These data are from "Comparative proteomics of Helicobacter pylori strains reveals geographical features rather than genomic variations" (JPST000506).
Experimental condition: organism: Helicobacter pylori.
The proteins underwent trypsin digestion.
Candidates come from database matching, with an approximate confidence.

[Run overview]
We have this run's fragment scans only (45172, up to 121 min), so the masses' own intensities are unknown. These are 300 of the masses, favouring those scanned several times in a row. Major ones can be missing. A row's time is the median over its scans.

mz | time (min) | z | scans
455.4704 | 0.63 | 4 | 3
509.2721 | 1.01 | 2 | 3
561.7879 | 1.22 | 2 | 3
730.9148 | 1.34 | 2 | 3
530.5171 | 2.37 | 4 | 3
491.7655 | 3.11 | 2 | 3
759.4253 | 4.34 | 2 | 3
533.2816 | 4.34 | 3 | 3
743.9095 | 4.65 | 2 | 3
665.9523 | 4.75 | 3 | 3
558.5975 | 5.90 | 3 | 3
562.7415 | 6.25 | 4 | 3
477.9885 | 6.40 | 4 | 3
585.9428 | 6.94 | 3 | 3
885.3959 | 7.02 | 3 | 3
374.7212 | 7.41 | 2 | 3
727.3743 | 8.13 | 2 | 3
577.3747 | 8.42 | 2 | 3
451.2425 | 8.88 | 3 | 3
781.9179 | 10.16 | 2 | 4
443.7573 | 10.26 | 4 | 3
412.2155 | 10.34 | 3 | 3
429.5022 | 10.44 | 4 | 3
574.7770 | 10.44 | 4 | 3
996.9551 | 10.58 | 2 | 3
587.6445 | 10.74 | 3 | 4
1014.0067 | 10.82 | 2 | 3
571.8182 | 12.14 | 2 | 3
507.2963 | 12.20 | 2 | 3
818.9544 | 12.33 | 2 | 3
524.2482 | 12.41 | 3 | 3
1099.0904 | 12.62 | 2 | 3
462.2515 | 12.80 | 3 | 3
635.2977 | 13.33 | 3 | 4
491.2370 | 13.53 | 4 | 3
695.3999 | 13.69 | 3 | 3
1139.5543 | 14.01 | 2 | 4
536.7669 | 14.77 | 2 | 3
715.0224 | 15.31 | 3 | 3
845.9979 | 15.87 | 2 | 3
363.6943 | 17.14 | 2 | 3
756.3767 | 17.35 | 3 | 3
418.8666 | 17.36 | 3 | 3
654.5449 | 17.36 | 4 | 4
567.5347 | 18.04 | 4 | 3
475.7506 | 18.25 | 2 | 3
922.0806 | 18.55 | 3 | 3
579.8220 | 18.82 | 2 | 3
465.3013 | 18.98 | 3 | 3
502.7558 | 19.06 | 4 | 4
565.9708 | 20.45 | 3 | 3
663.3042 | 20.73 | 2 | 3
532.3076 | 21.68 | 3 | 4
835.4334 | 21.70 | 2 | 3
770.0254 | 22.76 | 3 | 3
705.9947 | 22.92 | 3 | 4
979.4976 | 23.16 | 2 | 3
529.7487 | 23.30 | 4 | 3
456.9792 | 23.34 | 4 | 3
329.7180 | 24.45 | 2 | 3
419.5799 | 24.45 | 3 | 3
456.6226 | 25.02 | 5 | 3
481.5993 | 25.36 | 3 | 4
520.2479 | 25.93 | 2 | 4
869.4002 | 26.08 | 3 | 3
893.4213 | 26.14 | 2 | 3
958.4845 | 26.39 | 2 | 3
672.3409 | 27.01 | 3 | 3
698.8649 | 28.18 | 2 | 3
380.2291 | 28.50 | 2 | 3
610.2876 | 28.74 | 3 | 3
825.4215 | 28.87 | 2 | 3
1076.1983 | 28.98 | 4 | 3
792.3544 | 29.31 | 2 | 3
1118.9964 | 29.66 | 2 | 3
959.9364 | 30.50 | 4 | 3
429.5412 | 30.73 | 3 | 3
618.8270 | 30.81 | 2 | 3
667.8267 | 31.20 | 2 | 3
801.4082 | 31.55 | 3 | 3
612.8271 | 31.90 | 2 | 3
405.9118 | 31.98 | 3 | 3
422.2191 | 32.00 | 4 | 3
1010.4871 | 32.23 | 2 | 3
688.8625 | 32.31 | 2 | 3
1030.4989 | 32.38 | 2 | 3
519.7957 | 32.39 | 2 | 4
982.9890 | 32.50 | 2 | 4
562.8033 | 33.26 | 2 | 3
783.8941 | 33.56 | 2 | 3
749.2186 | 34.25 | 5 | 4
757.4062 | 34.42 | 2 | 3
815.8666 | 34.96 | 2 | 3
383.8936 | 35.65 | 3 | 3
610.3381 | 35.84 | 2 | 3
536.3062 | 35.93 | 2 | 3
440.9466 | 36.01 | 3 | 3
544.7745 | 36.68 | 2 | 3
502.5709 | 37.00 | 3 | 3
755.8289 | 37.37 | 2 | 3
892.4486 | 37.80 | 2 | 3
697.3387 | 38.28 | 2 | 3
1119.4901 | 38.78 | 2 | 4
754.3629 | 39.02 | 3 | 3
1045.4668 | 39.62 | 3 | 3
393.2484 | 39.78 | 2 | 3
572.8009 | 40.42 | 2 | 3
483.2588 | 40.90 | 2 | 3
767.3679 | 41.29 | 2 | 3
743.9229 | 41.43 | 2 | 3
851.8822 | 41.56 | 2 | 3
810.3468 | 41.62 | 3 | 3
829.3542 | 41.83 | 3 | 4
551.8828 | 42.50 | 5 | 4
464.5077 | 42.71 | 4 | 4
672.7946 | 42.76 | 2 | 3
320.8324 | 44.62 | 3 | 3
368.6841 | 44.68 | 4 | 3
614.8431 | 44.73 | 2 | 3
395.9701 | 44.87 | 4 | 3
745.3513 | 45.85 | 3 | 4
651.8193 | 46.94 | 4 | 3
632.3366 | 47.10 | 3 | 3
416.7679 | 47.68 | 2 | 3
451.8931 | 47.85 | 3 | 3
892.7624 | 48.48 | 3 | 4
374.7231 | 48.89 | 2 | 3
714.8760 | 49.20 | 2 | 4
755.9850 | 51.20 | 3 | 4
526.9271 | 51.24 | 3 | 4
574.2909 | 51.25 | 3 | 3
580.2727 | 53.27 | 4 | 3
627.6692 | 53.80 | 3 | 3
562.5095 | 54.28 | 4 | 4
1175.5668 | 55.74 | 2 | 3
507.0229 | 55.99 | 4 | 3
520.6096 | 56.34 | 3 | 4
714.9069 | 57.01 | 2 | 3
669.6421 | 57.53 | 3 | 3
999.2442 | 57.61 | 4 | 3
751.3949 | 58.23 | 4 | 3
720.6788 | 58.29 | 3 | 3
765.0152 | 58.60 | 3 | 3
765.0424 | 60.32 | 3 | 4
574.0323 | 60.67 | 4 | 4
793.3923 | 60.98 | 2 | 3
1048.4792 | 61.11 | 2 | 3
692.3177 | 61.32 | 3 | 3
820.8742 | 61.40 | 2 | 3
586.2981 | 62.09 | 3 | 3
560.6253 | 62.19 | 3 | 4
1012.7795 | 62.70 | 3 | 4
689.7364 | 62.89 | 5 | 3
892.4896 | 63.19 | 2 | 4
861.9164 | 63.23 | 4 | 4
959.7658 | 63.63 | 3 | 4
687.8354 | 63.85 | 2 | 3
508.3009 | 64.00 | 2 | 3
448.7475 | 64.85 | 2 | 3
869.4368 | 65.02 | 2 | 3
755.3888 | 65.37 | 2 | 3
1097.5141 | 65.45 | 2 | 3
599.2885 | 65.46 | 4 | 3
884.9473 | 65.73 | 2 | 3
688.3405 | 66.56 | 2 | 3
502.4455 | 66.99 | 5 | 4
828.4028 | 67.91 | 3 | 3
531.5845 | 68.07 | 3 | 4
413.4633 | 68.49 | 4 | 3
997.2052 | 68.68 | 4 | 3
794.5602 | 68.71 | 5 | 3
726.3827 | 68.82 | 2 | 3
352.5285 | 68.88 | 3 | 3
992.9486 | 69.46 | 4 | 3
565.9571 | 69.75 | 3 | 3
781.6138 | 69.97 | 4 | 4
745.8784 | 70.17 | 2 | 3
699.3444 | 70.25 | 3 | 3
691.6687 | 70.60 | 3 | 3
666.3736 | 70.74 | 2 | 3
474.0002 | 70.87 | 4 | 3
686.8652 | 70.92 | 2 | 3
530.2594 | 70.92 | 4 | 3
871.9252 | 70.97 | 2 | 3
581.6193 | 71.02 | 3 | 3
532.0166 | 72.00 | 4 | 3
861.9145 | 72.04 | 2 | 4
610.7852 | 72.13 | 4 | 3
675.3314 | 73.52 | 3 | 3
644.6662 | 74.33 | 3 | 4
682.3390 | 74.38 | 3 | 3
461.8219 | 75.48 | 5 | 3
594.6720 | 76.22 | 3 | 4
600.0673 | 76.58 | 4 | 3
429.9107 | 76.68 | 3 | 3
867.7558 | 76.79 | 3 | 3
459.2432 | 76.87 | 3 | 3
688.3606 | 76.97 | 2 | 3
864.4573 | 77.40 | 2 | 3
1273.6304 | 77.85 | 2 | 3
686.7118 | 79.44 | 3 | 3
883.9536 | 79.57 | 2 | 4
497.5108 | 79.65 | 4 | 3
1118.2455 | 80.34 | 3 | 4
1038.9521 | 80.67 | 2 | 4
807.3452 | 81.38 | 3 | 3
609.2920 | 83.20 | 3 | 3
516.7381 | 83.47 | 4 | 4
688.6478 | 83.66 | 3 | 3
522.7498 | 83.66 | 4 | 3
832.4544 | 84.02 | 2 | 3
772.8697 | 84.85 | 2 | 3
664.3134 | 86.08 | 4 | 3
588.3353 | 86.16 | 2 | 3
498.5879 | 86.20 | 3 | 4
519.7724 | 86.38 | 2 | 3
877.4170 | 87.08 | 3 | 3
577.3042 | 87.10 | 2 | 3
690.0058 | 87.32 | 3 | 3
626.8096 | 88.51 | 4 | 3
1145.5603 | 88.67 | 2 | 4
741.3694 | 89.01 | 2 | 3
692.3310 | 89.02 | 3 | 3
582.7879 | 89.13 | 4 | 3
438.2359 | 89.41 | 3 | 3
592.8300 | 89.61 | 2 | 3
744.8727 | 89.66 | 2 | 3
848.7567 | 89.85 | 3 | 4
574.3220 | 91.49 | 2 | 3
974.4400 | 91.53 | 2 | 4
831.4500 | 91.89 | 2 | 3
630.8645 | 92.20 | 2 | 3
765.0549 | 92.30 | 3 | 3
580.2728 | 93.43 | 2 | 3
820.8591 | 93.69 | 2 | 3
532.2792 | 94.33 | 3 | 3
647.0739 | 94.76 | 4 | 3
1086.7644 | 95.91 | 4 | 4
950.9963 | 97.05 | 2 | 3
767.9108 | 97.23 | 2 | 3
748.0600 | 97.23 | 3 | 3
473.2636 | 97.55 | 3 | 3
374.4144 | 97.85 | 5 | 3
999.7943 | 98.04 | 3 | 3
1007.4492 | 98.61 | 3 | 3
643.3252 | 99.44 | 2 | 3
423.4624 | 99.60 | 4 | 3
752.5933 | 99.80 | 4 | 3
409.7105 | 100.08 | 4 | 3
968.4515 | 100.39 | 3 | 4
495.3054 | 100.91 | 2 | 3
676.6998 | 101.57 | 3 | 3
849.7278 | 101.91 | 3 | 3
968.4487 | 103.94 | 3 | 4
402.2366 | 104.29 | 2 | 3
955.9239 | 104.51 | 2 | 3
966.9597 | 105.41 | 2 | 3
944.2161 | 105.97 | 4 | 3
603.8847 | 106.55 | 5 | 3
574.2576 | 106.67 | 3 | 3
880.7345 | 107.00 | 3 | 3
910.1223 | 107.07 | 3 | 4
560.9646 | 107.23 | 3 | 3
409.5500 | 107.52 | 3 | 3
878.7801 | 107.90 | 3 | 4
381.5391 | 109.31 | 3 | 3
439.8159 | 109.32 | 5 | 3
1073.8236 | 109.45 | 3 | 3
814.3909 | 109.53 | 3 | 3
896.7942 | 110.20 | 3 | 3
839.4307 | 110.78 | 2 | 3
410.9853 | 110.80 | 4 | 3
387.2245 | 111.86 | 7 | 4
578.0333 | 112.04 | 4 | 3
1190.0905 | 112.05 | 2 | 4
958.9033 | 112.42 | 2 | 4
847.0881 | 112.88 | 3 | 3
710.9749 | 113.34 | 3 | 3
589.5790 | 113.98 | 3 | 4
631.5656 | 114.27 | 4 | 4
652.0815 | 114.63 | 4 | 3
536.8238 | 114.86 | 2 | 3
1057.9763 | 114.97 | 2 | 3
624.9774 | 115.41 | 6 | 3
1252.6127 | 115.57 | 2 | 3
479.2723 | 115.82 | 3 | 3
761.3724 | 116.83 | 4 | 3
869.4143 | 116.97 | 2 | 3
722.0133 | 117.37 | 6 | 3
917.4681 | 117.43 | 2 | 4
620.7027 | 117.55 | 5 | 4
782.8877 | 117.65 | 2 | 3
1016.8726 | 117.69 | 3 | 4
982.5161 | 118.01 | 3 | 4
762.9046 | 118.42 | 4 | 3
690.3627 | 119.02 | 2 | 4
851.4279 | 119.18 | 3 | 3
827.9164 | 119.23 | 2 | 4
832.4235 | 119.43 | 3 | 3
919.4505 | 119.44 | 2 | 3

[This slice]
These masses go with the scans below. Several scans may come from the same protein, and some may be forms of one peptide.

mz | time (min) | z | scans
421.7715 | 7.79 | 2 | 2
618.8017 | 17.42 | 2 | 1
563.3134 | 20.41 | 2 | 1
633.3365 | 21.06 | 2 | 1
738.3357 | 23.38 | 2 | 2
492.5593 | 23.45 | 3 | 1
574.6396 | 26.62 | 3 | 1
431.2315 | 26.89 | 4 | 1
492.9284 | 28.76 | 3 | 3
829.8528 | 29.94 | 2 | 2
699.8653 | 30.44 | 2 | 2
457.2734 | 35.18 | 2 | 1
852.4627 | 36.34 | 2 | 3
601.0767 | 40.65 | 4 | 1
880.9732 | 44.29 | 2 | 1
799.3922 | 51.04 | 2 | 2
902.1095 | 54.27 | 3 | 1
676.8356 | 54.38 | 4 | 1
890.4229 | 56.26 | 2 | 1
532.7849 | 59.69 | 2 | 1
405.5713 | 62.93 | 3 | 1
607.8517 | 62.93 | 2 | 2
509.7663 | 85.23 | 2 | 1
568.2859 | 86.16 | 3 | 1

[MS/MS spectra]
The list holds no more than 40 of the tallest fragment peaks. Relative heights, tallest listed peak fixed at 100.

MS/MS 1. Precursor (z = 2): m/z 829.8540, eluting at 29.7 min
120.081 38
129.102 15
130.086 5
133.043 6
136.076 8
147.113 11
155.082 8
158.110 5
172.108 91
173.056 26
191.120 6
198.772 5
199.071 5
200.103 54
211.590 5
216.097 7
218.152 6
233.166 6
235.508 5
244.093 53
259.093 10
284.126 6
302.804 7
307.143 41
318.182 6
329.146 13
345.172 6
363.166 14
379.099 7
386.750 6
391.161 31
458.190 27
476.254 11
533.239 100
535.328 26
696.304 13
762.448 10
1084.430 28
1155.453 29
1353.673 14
What each peak is: 147.11 (y1 +K), 307.14 (y2 +C[+57.0215]), 533.24 (y4 +PE), 696.30 (y5 +Y), 1084.43 (y8 +C[+57.0215]NN), 1155.45 (y9 +A), 173.06 (b2 +N[+0.9840]G), 244.09 (b3 +A), 391.16 (b4 +F), 129.10 (y1-H2O), 130.09 (y1-NH3), 216.10 (a3), 363.17 (a4), 120.08 (Imm-F), 133.04 (Imm-C(cam)), 136.08 (Imm-Y)
Likeliest peptide: N[+0.9840]GAFLAC[+57.0215]NNYPEC[+57.0215]K
How sure: 0.98
From: DNA topoisomerase 1 (topA, P55991)

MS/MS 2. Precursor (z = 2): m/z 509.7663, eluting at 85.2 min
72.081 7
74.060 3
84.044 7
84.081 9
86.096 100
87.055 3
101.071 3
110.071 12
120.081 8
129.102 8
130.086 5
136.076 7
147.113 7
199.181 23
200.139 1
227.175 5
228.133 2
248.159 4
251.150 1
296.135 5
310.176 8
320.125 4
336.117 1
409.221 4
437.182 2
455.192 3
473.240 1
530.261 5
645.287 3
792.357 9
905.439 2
What each peak is: 147.11 (y1 +K), 310.18 (y2 +Y), 473.24 (y3 +Y), 530.26 (y4 +G), 645.29 (y5 +D), 792.36 (y6 +F), 905.44 (y7 +L), 227.18 (b2 +LL), 129.10 (y1-H2O), 130.09 (y1-NH3), 199.18 (a2), 320.13 (int(FDG)), 336.12 (int(DGY)), 84.08 (Imm-K-NH3), 86.10 (Imm-L/I), 120.08 (Imm-F), 136.08 (Imm-Y)
Likeliest peptide: LLFDGYYK
How sure: 0.99
From: DNA topoisomerase 1 (topA, P55991)

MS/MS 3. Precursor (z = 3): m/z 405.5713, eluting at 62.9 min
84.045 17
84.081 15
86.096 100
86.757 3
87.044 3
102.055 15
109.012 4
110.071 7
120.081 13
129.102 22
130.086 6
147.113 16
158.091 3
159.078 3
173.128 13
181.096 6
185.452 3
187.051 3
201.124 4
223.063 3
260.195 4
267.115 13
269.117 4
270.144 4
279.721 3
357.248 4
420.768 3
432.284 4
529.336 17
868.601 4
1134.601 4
What each peak is: 147.11 (y1 +K), 260.20 (y2 +L), 432.28 (y4 +TA), 529.34 (y5 +P), 159.08 (b2 +TG), 129.10 (y1-H2O), 130.09 (y1-NH3), 173.13 (int(SI-CO)), 201.12 (int(SI)), 270.14 (int(PTA)), 84.05 (Imm-E-H2O), 84.08 (Imm-K-NH3), 86.10 (Imm-L/I), 102.06 (Imm-E)
Likeliest peptide: TGVSIEVPTALK
How sure: 0.50
Other possibilities: TGVSIEVPTAIK (0.35)
Leucine and isoleucine cannot be told apart here.
From: 4-hydroxy-tetrahydrodipicolinate synthase (dapA, O25657)

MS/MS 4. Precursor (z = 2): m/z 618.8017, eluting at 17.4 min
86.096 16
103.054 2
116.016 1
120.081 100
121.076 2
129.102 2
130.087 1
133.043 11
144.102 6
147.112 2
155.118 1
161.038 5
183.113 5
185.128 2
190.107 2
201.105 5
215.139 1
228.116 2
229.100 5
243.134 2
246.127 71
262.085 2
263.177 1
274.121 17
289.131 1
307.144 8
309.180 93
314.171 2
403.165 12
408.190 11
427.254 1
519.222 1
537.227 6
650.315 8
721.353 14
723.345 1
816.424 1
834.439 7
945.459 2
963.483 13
What each peak is: 147.11 (y1 +K), 307.14 (y2 +C[+57.0215]), 408.19 (y3 +T), 537.23 (y4 +E), 650.32 (y5 +I), 721.35 (y6 +A), 834.44 (y7 +I), 963.48 (y8 +E), 274.12 (b2 +C[+57.0215]I), 403.17 (b3 +E), 129.10 (y1-H2O), 130.09 (y1-NH3), 289.13 (y2-H2O), 519.22 (y4-H2O), 816.42 (y7-H2O), 945.46 (y8-H2O), 133.04 (a1), 246.13 (a2), 185.13 (int(IA)), 215.14 (int(IE-CO)), 243.13 (int(IE)), 262.09 (int(TC[+57.0215])), 314.17 (int(EIA)), 427.25 (int(IEIA)), 86.10 (Imm-L/I)
Likeliest peptide: C[+57.0215]IEIAIETC[+57.0215]K
How sure: 0.99
From: 4-hydroxy-tetrahydrodipicolinate synthase (dapA, O25657)

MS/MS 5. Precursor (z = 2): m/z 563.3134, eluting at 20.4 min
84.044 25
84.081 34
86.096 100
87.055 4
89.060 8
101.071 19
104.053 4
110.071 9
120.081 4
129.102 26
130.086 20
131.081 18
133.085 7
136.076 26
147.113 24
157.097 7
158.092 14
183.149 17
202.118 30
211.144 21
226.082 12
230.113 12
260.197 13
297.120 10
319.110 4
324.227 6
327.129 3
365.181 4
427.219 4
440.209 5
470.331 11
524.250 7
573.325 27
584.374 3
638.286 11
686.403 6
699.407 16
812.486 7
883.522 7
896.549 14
What each peak is: 147.11 (y1 +K), 260.20 (y2 +I), 470.33 (y4 +PL), 584.37 (y5 +N), 699.41 (y6 +D), 812.49 (y7 +L), 883.52 (y8 +A), 129.10 (y1-H2O), 130.09 (y1-NH3), 226.08 (b2-NH3), 297.12 (b3-NH3), 524.25 (b5-H2O), 638.29 (b6-H2O), 101.07 (a1), 183.15 (int(PL-CO)), 211.14 (int(PL)), 324.23 (int(PLI)), 327.13 (int(DNP)), 84.04 (Imm-Q-NH3), 84.08 (Imm-K-NH3), 86.10 (Imm-L/I), 87.06 (Imm-N)
Likeliest peptide: QNALDNPLIK
How sure: 0.90
From: RNA polymerase sigma-54 factor (rpoN, P56143)

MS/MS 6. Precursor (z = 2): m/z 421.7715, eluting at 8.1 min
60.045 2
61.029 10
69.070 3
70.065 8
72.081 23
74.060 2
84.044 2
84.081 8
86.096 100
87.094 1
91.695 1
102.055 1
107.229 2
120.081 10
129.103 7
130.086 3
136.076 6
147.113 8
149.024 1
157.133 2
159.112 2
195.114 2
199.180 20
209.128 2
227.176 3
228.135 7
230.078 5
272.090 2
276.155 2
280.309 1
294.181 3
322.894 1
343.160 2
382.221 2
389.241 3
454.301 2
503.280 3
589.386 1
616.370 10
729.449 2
What each peak is: 147.11 (y1 +K), 276.16 (y2 +E), 389.24 (y3 +L), 503.28 (y4 +N), 616.37 (y5 +L), 729.45 (y6 +I), 227.18 (b2 +II), 454.30 (b4 +LN), 129.10 (y1-H2O), 130.09 (y1-NH3), 199.18 (a2), 228.14 (int(LN)), 84.04 (Imm-E-H2O), 84.08 (Imm-K-NH3), 86.10 (Imm-L/I), 102.06 (Imm-E)
Likeliest peptide: IILNLEK
How sure: 0.95
From: RNA polymerase sigma-54 factor (rpoN, P56143)

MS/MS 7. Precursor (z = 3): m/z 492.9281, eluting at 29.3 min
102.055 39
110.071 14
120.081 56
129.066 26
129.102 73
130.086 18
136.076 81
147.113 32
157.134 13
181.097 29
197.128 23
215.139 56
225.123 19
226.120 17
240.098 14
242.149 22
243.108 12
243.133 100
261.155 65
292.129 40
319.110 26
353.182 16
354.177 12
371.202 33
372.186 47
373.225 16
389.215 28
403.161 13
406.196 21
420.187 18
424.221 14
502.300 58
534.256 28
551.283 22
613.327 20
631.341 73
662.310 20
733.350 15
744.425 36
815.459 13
What each peak is: 147.11 (y1 +K), 261.16 (y2 +N), 389.22 (y3 +Q), 502.30 (y4 +I), 631.34 (y5 +E), 744.43 (y6 +L), 815.46 (y7 +A), 243.13 (b2 +LE), 406.20 (b3 +Y), 534.26 (b4 +Q), 662.31 (b5 +Q), 733.35 (b6 +A), 129.10 (y1-H2O), 130.09 (y1-NH3), 371.20 (y3-H2O), 372.19 (y3-NH3), 613.33 (y5-H2O), 225.12 (b2-H2O), 215.14 (a2), 242.15 (int(IQ)), 243.11 (int(QN)), 292.13 (int(YQ)), 420.19 (int(YQQ)), 102.06 (Imm-E), 136.08 (Imm-Y)
Likeliest peptide: LEYQQALEIQNK
How sure: 0.99
From: a variant or close relative of 4-hydroxy-tetrahydrodipicolinate synthase (dapA, O25657)

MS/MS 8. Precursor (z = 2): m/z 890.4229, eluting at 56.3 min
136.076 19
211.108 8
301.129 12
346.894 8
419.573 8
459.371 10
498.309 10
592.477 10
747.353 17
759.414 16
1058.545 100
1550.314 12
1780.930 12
What each peak is: 747.35 (y6), 1058.55 (y9 +PTI), 211.11 (b2-NH3), 136.08 (Imm-Y)
Likeliest peptide: LNDESYPTISLEENR
How sure: 0.60
From: RNA polymerase sigma-54 factor (rpoN, P56143), if the peptide is right

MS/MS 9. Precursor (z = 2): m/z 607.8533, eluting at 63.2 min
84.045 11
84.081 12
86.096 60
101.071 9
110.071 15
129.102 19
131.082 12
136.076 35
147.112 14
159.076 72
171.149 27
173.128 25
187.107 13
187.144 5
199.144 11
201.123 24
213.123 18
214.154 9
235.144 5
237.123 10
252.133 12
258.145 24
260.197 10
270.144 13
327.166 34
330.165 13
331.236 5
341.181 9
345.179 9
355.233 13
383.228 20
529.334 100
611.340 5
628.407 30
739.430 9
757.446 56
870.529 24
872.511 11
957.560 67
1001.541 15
What each peak is: 147.11 (y1 +K), 260.20 (y2 +L), 331.24 (y3 +A), 529.33 (y5 +PT), 628.41 (y6 +V), 757.45 (y7 +E), 870.53 (y8 +I), 957.56 (y9 +S), 159.08 (b2 +TG), 258.15 (b3 +V), 345.18 (b4 +S), 129.10 (y1-H2O), 739.43 (y7-H2O), 327.17 (b4-H2O), 131.08 (a2), 173.13 (int(SI-CO)), 187.11 (int(VS)), 201.12 (int(SI)), 252.13 (int(PTA-H2O)), 270.14 (int(PTA)), 330.17 (int(SIE)), 383.23 (int(PTAL)), 84.05 (Imm-E-H2O), 84.08 (Imm-K-NH3), 86.10 (Imm-L/I)
Likeliest peptide: TGVSIEVPTALK
How sure: 0.55
Other possibilities: TGVSIEVPTAIK (0.40)
Leucine and isoleucine cannot be told apart here.
From: 4-hydroxy-tetrahydrodipicolinate synthase (dapA, O25657)

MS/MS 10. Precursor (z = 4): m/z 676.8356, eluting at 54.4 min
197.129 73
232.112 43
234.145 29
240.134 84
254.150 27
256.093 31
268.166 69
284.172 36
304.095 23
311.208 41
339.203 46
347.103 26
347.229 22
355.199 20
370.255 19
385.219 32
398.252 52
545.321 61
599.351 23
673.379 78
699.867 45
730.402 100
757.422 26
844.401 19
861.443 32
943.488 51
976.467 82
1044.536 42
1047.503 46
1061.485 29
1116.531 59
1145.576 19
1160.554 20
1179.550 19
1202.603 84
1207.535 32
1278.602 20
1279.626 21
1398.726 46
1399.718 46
What each peak is: 284.17 (y2 +HK), 385.22 (y3 +T), 599.35 (y5 +TL), 757.42 (y7 +SA), 943.49 (y9 +GE), 1044.54 (y10 +T), 1145.58 (y11 +T), 1202.60 (y12 +G), 1398.73 (y14 +PV), 699.87 (y14²⁺), 398.25 (b3 +RQI), 545.32 (b4 +F), 673.38 (b5 +Q), 730.40 (b6 +G), 861.44 (b7 +M), 976.47 (b8 +D), 1047.50 (b9 +A), 1207.54 (b10 +C[+57.0215]), 1160.55 (b22²⁺), 1279.63 (b24²⁺ +TH), 370.26 (a3), 1179.55 (a10), 197.13 (int(VP)), 254.15 (int(PVG)), 304.10 (int(GMD)), 347.10 (int(DAC[+57.0215])), 355.20 (int(PVGT)), 1399.72 (y14 iso1)
Likeliest peptide: RQIFQGMDAC[+57.0215]VPVGTTGESATLTHK
How sure: 0.99
From: 4-hydroxy-tetrahydrodipicolinate synthase (dapA, O25657)

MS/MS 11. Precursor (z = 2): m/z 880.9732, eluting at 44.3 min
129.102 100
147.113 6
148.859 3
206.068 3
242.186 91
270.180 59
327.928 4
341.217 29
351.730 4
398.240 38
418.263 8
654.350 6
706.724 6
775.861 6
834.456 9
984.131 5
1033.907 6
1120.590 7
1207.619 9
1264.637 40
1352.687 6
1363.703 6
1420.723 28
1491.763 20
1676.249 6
What each peak is: 147.11 (y1 +K), 418.26 (y4 +SLA), 834.46 (y8), 1120.59 (y11 +NAT), 1207.62 (y12 +S), 1264.64 (y13 +G), 1363.70 (y14 +V), 1420.72 (y15 +G), 1491.76 (y16 +A), 270.18 (b2 +[+57.0215]-VL), 341.22 (b3 +A), 398.24 (b4 +G), 129.10 (a1), 242.19 (a2)
Likeliest peptide: [+57.0215]-VLAGVGSNATSESLSLAK
How sure: 0.65
From: 4-hydroxy-tetrahydrodipicolinate synthase (dapA, O25657), if the peptide is right

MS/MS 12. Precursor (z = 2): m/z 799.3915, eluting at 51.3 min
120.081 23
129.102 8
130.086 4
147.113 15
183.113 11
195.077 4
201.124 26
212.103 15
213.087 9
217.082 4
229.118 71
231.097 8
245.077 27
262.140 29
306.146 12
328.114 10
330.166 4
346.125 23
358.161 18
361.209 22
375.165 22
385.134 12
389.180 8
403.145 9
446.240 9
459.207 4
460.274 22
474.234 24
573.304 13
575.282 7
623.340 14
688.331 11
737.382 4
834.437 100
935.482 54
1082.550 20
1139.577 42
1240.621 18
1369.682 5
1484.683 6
What each peak is: 147.11 (y1 +K), 262.14 (y2 +D), 361.21 (y3 +V), 460.27 (y4 +V), 623.34 (y5 +Y), 737.38 (y6 +N), 834.44 (y7 +P), 935.48 (y8 +T), 1082.55 (y9 +F), 1139.58 (y10 +G), 1240.62 (y11 +T), 1484.68 (y13 +DE), 229.12 (b2 +ID), 358.16 (b3 +E), 459.21 (b4 +T), 129.10 (y1-H2O), 130.09 (y1-NH3), 201.12 (a2), 330.17 (a3), 212.10 (int(PN)), 213.09 (int(ET-H2O)), 217.08 (int(DE-CO)), 231.10 (int(ET)), 245.08 (int(DE)), 306.15 (int(TGF)), 328.11 (int(DET-H2O)), 346.13 (int(DET)), 375.17 (int(PNY)), 403.15 (int(DETG)), 474.23 (int(PNYV)), 573.30 (int(PNYVV)), 688.33 (int(PNYVVD)), 120.08 (Imm-F)
Likeliest peptide: IDETGFTPNYVVDK
How sure: 0.99
From: DNA topoisomerase 1 (topA, P55991)

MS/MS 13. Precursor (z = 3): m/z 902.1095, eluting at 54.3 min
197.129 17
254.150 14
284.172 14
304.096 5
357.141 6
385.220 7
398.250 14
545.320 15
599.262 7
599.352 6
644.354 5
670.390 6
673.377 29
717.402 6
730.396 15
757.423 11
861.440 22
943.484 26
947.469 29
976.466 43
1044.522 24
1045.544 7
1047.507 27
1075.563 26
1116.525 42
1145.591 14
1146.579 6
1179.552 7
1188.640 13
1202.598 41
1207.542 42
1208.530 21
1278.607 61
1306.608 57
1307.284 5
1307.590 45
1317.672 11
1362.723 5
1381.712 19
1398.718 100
The same neutral mass as scan 10, at another charge and at about the same time. Recurring here: that scan's y3, y5, y7, y9, y10, y11, y12 and y14.
What each peak is: 284.17 (y2 +HK), 385.22 (y3 +T), 599.35 (y5 +TL), 670.39 (y6 +A), 757.42 (y7 +S), 943.48 (y9 +GE), 1044.52 (y10 +T), 1145.59 (y11 +T), 1202.60 (y12 +G), 1398.72 (y14 +PV), 398.25 (b3 +RQI), 545.32 (b4 +F), 673.38 (b5 +Q), 730.40 (b6 +G), 861.44 (b7 +M), 976.47 (b8 +D), 1047.51 (b9 +A), 1207.54 (b10 +C[+57.0215]), 1306.61 (b11 +V), 1381.71 (y14-NH3), 1278.61 (a11), 197.13 (int(VP)), 254.15 (int(PVG)), 304.10 (int(GMD))
Likeliest peptide: RQIFQGMDAC[+57.0215]VPVGTTGESATLTHK
How sure: 0.99
From: 4-hydroxy-tetrahydrodipicolinate synthase (dapA, O25657)

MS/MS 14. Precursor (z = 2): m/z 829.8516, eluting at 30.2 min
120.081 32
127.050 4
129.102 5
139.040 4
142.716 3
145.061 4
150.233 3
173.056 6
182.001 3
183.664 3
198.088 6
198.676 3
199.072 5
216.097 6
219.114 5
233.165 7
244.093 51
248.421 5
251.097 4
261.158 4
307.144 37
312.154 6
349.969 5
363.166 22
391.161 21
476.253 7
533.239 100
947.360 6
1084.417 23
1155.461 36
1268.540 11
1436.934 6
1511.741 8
The same precursor as scan 1. Shared peaks include that scan's b2, b3, b4, y2, y4, y8 and y9.
What each peak is: 307.14 (y2 +C[+57.0215]K), 533.24 (y4 +PE), 1084.42 (y8), 1155.46 (y9 +A), 1268.54 (y10 +L), 173.06 (b2 +N[+0.9840]G), 244.09 (b3 +A), 391.16 (b4 +F), 129.10 (y1-H2O), 145.06 (a2), 216.10 (a3), 363.17 (a4), 219.11 (int(AF)), 233.17 (int(FL-CO)), 261.16 (int(FL)), 120.08 (Imm-F)
Likeliest peptide: N[+0.9840]GAFLAC[+57.0215]NNYPEC[+57.0215]K
How sure: 0.98
From: DNA topoisomerase 1 (topA, P55991)

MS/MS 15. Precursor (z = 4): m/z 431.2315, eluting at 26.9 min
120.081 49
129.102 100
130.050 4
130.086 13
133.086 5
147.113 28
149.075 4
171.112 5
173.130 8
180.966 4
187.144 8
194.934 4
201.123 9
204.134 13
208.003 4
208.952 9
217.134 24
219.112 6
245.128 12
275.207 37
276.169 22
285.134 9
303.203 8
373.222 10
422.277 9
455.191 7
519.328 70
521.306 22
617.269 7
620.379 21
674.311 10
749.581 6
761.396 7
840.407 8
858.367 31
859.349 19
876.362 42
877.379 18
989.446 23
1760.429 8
What each peak is: 147.11 (y1 +K), 275.21 (y2 +K), 422.28 (y3 +F), 519.33 (y4 +P), 620.38 (y5 +T), 876.36 (b8), 989.45 (b9 +L), 129.10 (y1-H2O), 130.09 (y1-NH3), 858.37 (b8-H2O), 859.35 (b8-NH3), 217.13 (int(PF-CO)), 245.13 (int(PF)), 276.17 (int(FK)), 285.13 (int(FH)), 373.22 (int(PFK)), 120.08 (Imm-F)
Likeliest peptide: MQFHSSSALITPFKK
How sure: 0.99
From: 4-hydroxy-tetrahydrodipicolinate synthase (dapA, O25657)

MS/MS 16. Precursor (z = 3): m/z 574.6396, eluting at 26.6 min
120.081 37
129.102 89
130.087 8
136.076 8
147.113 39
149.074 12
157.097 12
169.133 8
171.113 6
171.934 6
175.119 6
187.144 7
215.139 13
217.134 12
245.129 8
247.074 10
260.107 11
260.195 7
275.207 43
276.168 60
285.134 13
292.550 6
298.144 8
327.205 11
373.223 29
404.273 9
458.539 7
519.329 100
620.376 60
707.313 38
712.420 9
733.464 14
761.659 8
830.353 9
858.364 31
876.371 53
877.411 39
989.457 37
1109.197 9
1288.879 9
The same neutral mass as scan 15, at another charge and at about the same time. Shared peaks include scan 15's b8, b9, y1, y2, y4 and y5.
What each peak is: 147.11 (y1 +K), 275.21 (y2 +K), 519.33 (y4 +PF), 620.38 (y5 +T), 733.46 (y6 +I), 260.11 (b2 +MQ), 876.37 (b8), 989.46 (b9 +L), 129.10 (y1-H2O), 130.09 (y1-NH3), 858.36 (b8-H2O), 187.14 (int(IT-CO)), 215.14 (int(IT)), 217.13 (int(PF-CO)), 245.13 (int(PF)), 285.13 (int(FH)), 373.22 (int(PFK)), 120.08 (Imm-F)
Likeliest peptide: MQFHSSSALITPFKK
How sure: 0.99
From: 4-hydroxy-tetrahydrodipicolinate synthase (dapA, O25657)

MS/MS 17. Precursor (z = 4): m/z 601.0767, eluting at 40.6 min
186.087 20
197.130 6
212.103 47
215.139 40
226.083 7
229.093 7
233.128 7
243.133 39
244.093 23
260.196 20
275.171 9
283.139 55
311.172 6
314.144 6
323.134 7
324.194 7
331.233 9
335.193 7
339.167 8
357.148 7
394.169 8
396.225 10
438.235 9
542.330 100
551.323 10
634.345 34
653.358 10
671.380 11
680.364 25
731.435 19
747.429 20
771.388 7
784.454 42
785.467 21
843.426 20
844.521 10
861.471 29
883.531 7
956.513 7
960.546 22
What each peak is: 260.20 (y2 +LK), 331.23 (y3 +A), 542.33 (y5 +PN), 671.38 (y6 +E), 784.45 (y7 +L), 883.53 (y8 +V), 186.09 (b2 +NA), 314.14 (b3 +Q), 653.36 (y6-H2O), 283.14 (int(PNA)), 396.23 (int(PNAL))
Likeliest peptide: NAQEAHEAIRPTSIVLEPNALK
How sure: 0.90
From: a variant or close relative of DNA topoisomerase 1 (topA, P55991)

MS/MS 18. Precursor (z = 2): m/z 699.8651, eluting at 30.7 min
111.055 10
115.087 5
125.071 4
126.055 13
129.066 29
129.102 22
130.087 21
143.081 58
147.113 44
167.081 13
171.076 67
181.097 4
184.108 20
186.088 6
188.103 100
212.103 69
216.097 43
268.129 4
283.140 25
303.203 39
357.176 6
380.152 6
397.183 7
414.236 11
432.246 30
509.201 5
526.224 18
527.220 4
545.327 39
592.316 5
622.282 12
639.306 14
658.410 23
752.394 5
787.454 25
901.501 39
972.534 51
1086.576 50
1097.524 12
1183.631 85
What each peak is: 147.11 (y1 +K), 303.20 (y3 +GV), 432.25 (y4 +E), 545.33 (y5 +I), 658.41 (y6 +I), 787.45 (y7 +E), 901.50 (y8 +N), 972.53 (y9 +A), 1086.58 (y10 +N), 1183.63 (y11 +P), 592.32 (y11²⁺), 216.10 (b2 +NT), 129.10 (y1-H2O), 130.09 (y1-NH3), 414.24 (y4-H2O), 188.10 (a2), 184.11 (int(PN-CO)), 186.09 (int(NA)), 212.10 (int(PN)), 283.14 (int(PNA)), 357.18 (int(NEI)), 397.18 (int(PNAN)), 526.22 (int(PNANE)), 639.31 (int(PNANEI))
Likeliest peptide: NTPNANEIIEGVK
How sure: 0.99
From: a variant or close relative of DNA topoisomerase 1 (topA, P55991)

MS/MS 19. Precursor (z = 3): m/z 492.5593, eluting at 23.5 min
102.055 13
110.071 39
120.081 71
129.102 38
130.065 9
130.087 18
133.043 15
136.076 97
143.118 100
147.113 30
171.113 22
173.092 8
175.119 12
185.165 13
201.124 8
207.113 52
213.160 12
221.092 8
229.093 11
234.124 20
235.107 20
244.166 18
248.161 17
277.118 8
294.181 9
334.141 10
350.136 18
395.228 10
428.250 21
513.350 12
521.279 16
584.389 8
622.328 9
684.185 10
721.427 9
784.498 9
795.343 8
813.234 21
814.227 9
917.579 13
What each peak is: 147.11 (y1 +K), 244.17 (y2 +P), 521.28 (y4 +NY), 795.34 (y6 +C[+57.0215]N), 221.09 (b2 +YG), 350.14 (b3 +E), 129.10 (y1-H2O), 130.09 (y1-NH3), 334.14 (int(GEF)), 102.06 (Imm-E), 120.08 (Imm-F), 133.04 (Imm-C(cam)), 136.08 (Imm-Y)
Likeliest peptide: YGEFIAC[+57.0215]NNYPK
How sure: 0.99
From: DNA topoisomerase 1 (topA, P55991)

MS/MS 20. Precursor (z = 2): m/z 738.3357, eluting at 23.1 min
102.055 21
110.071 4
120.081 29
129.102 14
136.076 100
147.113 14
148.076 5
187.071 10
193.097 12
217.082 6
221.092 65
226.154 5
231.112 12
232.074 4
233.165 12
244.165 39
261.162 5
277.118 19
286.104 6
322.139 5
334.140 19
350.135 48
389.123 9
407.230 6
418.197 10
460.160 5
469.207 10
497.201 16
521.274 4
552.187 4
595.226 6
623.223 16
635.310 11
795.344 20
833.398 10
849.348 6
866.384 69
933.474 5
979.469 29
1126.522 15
Same neutral mass as scan 19, at another charge and at about the same time. Recurring here: that scan's b2, b3, y1, y2, y4 and y6.
What each peak is: 147.11 (y1 +K), 244.17 (y2 +P), 407.23 (y3 +Y), 521.27 (y4 +N), 635.31 (y5 +N), 795.34 (y6 +C[+57.0215]), 866.38 (y7 +A), 979.47 (y8 +I), 1126.52 (y9 +F), 221.09 (b2 +YG), 350.14 (b3 +E), 497.20 (b4 +F), 129.10 (y1-H2O), 226.15 (y2-H2O), 849.35 (y7-NH3), 193.10 (a2), 322.14 (a3), 469.21 (a4), 187.07 (int(GE)), 232.07 (int(AC[+57.0215])), 233.17 (int(FI-CO)), 261.16 (int(FI)), 277.12 (int(EF)), 334.14 (int(GEF)), 389.12 (int(C[+57.0215]NN)), 460.16 (int(AC[+57.0215]NN)), 552.19 (int(C[+57.0215]NNY)), 102.06 (Imm-E), 120.08 (Imm-F), 136.08 (Imm-Y)
Likeliest peptide: YGEFIAC[+57.0215]NNYPK
How sure: 0.99
From: DNA topoisomerase 1 (topA, P55991)

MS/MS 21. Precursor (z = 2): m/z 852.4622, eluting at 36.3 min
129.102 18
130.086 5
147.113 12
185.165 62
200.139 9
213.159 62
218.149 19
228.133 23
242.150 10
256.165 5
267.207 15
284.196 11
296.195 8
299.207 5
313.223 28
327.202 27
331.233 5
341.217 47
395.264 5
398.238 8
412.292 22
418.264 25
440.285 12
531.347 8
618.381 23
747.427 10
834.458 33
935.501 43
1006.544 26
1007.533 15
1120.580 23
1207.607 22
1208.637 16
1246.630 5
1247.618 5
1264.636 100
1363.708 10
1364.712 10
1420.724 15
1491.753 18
What each peak is: 147.11 (y1 +K), 218.15 (y2 +A), 331.23 (y3 +L), 418.26 (y4 +S), 531.35 (y5 +L), 618.38 (y6 +S), 747.43 (y7 +E), 834.46 (y8 +S), 935.50 (y9 +T), 1006.54 (y10 +A), 1120.58 (y11 +N), 1207.61 (y12 +S), 1264.64 (y13 +G), 1363.71 (y14 +V), 1420.72 (y15 +G), 1491.75 (y16 +A), 213.16 (b2 +VL), 284.20 (b3 +A), 341.22 (b4 +G), 440.29 (b5 +V), 129.10 (y1-H2O), 130.09 (y1-NH3), 200.14 (y2-H2O), 313.22 (y3-H2O), 1246.63 (y13-H2O), 1247.62 (y13-NH3), 185.17 (a2), 412.29 (a5), 228.13 (int(AGV)), 242.15 (int(LAG)), 1364.71 (y14 iso1)
Likeliest peptide: VLAGVGSNATSESLSLAK
How sure: 0.99
From: 4-hydroxy-tetrahydrodipicolinate synthase (dapA, O25657)

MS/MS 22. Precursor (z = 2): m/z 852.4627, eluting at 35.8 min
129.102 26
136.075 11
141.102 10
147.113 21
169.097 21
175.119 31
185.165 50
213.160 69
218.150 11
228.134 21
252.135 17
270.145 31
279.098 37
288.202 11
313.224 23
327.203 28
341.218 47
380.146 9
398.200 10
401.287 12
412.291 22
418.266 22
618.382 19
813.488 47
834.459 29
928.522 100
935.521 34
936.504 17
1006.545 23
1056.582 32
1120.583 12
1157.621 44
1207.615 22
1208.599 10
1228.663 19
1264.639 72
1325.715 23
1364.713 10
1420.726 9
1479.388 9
Same precursor as scan 21. Recurring here: scan 21's y4, y6, y8, y10, y11, y12, y13 and y15.
What each peak is: 147.11 (y1 +K), 218.15 (y2 +A), 418.27 (y4 +SL), 618.38 (y6 +SL), 834.46 (y8 +SE), 1006.55 (y10 +AT), 1120.58 (y11 +N), 1207.62 (y12 +S), 1264.64 (y13 +G), 1420.73 (y15 +GV), 213.16 (b2 +VL), 341.22 (b4 +AG), 129.10 (y1-H2O), 313.22 (y3-H2O), 185.17 (a2), 228.13 (int(AGV))
Likeliest peptide: VLAGVGSNATSESLSLAK
How sure: 0.99
From: 4-hydroxy-tetrahydrodipicolinate synthase (dapA, O25657)

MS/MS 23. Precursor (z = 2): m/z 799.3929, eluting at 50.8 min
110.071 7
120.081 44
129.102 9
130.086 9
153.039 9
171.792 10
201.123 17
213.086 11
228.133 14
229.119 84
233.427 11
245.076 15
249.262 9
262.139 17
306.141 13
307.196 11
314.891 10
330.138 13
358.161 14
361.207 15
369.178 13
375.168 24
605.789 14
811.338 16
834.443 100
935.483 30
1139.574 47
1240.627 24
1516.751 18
The same precursor as scan 12. Recurring here: that scan's b2, b3, y2, y3, y7, y8, y10 and y11.
What each peak is: 262.14 (y2 +DK), 361.21 (y3 +V), 834.44 (y7), 935.48 (y8 +T), 1139.57 (y10 +GF), 1240.63 (y11 +T), 229.12 (b2 +ID), 358.16 (b3 +E), 129.10 (y1-H2O), 130.09 (y1-NH3), 201.12 (a2), 245.08 (int(DE)), 375.17 (int(PNY)), 120.08 (Imm-F)
Likeliest peptide: IDETGFTPNYVVDK
How sure: 0.99
From: DNA topoisomerase 1 (topA, P55991)

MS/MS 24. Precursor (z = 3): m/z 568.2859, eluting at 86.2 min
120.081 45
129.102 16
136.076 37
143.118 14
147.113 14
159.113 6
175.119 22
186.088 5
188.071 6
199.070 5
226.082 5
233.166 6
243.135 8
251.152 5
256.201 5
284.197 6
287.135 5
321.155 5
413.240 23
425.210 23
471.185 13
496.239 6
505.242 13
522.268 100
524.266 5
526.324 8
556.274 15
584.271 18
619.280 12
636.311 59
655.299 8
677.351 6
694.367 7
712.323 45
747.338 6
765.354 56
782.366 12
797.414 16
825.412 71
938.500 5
What each peak is: 175.12 (y1 +R), 522.27 (y4 +PSY), 636.31 (y5 +N), 765.35 (y6 +E), 471.19 (b4), 584.27 (b5 +L), 712.32 (b7 +AG), 825.41 (b8 +L), 938.50 (b9 +I), 321.16 (y2-NH3), 505.24 (y4-NH3), 619.28 (y5-NH3), 747.34 (y6-H2O), 556.27 (a5), 797.41 (a8), 243.14 (int(IE)), 251.15 (int(HL)), 284.20 (int(GLI)), 413.24 (int(GLIE)), 136.08 (Imm-Y)
Likeliest peptide: MAMHLAGLIENPSYR
How sure: 0.99
From: 4-hydroxy-tetrahydrodipicolinate synthase (dapA, O25657)

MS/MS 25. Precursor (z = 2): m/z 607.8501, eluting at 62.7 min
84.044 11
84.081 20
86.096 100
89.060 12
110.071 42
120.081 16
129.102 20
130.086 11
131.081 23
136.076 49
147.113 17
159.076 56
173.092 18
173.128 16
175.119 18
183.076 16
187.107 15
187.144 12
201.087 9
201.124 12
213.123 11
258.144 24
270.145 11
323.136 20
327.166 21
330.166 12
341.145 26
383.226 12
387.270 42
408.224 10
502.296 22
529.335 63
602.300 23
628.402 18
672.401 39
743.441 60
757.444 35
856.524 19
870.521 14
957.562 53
What each peak is: 147.11 (y1 +K), 529.34 (y5), 628.40 (y6 +V), 757.44 (y7 +E), 870.52 (y8 +I), 957.56 (y9 +S), 159.08 (b2 +TG), 258.14 (b3 +V), 129.10 (y1-H2O), 130.09 (y1-NH3), 327.17 (b4-H2O), 131.08 (a2), 173.09 (int(TA)), 173.13 (int(SI-CO)), 187.11 (int(VS)), 201.12 (int(SI)), 270.15 (int(PTA)), 330.17 (int(SIE)), 383.23 (int(PTAL)), 84.04 (Imm-E-H2O), 84.08 (Imm-K-NH3), 86.10 (Imm-L/I)
Likeliest peptide: TGVSIEVPTALK
How sure: 0.50
Other possibilities: TGVSIEVPTAIK (0.35)
Leucine and isoleucine cannot be told apart here.
From: 4-hydroxy-tetrahydrodipicolinate synthase (dapA, O25657)

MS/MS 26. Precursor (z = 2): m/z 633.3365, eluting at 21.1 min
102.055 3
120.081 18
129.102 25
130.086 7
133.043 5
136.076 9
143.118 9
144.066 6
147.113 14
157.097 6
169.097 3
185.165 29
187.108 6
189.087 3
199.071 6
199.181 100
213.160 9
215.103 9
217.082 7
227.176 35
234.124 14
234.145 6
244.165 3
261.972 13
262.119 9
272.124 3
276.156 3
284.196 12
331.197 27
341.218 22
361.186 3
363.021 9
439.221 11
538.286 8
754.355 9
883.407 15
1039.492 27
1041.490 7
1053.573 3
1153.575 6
What each peak is: 147.11 (y1 +K), 276.16 (y2 +E), 439.22 (y3 +Y), 538.29 (y4 +V), 754.36 (y6 +SE), 883.41 (y7 +E), 1039.49 (y9 +GV), 227.18 (b2 +IL), 284.20 (b3 +G), 129.10 (y1-H2O), 130.09 (y1-NH3), 199.18 (a2), 157.10 (int(GV)), 189.09 (int(ES-CO)), 199.07 (int(ES-H2O)), 217.08 (int(ES)), 102.06 (Imm-E), 136.08 (Imm-Y)
Likeliest peptide: ILGVESEVYEK
How sure: 0.99
From: RNA polymerase sigma-54 factor (rpoN, P56143)

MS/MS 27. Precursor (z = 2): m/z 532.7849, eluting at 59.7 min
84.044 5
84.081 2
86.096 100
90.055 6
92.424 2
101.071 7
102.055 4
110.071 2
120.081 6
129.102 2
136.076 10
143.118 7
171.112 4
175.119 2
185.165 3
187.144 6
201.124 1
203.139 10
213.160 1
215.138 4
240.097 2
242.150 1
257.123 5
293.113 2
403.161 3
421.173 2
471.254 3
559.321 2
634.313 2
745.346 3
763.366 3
What each peak is: 90.06 (y1 +A), 203.14 (y2 +I), 215.14 (b2 +TL), 471.25 (b4 +QQ), 634.31 (b5 +Y), 763.37 (b6 +E), 745.35 (b6-H2O), 187.14 (a2), 185.17 (int(VI-CO)), 213.16 (int(VI)), 242.15 (int(LQ)), 257.12 (int(QQ)), 293.11 (int(YE)), 403.16 (int(QYE-H2O)), 421.17 (int(QYE)), 84.04 (Imm-E-H2O), 86.10 (Imm-L/I), 101.07 (Imm-Q), 102.06 (Imm-E), 136.08 (Imm-Y)
Likeliest peptide: TLQQYEVIA
How sure: 0.99
From: 4-hydroxy-tetrahydrodipicolinate synthase (dapA, O25657)

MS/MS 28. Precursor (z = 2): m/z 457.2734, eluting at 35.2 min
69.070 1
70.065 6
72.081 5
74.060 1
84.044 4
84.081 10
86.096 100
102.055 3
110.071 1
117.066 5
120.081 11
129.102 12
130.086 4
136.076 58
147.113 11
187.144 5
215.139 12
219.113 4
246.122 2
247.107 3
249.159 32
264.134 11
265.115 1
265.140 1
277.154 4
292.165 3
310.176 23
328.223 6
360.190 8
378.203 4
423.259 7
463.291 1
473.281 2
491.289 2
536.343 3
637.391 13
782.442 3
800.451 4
What each peak is: 147.11 (y1 +K), 310.18 (y2 +Y), 423.26 (y3 +I), 536.34 (y4 +L), 637.39 (y5 +T), 800.45 (y6 +Y), 277.15 (b2 +LY), 378.20 (b3 +T), 491.29 (b4 +L), 129.10 (y1-H2O), 130.09 (y1-NH3), 292.17 (y2-H2O), 782.44 (y6-H2O), 360.19 (b3-H2O), 249.16 (a2), 463.29 (a4), 187.14 (int(TL-CO)), 215.14 (int(TL)), 247.11 (int(YT-H2O)), 265.12 (int(YT)), 328.22 (int(TLI)), 74.06 (Imm-T), 84.08 (Imm-K-NH3), 86.10 (Imm-L/I), 136.08 (Imm-Y)
Likeliest peptide: LYTLIYK
How sure: 0.99
From: DNA topoisomerase 1 (topA, P55991)

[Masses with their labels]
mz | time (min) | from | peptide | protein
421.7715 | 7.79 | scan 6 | IILNLEK | rpoN
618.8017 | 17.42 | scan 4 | C[+57.0215]IEIAIETC[+57.0215]K | dapA
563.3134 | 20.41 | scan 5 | QNALDNPLIK | rpoN
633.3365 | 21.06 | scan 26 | ILGVESEVYEK | rpoN
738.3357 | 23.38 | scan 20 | YGEFIAC[+57.0215]NNYPK | topA
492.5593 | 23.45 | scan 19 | YGEFIAC[+57.0215]NNYPK | topA
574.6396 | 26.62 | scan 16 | MQFHSSSALITPFKK | dapA
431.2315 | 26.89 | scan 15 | MQFHSSSALITPFKK | dapA
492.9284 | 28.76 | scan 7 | LEYQQALEIQNK | a variant or close relative of dapA
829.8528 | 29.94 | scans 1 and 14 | N[+0.9840]GAFLAC[+57.0215]NNYPEC[+57.0215]K | topA
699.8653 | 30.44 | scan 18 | NTPNANEIIEGVK | a variant or close relative of topA
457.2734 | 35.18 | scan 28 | LYTLIYK | topA
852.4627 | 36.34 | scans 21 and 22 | VLAGVGSNATSESLSLAK | dapA
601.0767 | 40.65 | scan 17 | NAQEAHEAIRPTSIVLEPNALK | a variant or close relative of topA
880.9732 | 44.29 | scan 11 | [+57.0215]-VLAGVGSNATSESLSLAK (uncertain) | dapA, if the peptide is right
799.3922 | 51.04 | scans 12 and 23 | IDETGFTPNYVVDK | topA
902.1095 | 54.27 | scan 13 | RQIFQGMDAC[+57.0215]VPVGTTGESATLTHK | dapA
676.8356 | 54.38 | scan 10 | RQIFQGMDAC[+57.0215]VPVGTTGESATLTHK | dapA
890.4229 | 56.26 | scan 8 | LNDESYPTISLEENR (uncertain) | rpoN, if the peptide is right
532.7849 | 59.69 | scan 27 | TLQQYEVIA | dapA
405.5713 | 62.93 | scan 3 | TGVSIEVPTALK (I or L uncertain) | dapA
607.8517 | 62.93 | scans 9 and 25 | TGVSIEVPTALK (I or L uncertain) | dapA
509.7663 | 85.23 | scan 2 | LLFDGYYK | topA
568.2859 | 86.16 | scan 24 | MAMHLAGLIENPSYR | dapA

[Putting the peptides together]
- Scans 1, 2, 12, 14, 17, 18, 19, 20, 23 and 28: 7 peptides of DNA topoisomerase 1 (topA, P55991) or of its close relatives.
- Scans 3, 4, 7, 9, 10, 13, 15, 16, 21, 22, 24, 25 and 27: 8 peptides of 4-hydroxy-tetrahydrodipicolinate synthase (dapA, O25657) or of its close relatives. Scan 11 may belong here too.
- Scans 5, 6 and 26: 3 peptides of RNA polymerase sigma-54 factor (rpoN, P56143). These scans cover residues 38-47, 124-134 and 177-183 of its 414 residues. Scan 8 may belong here too.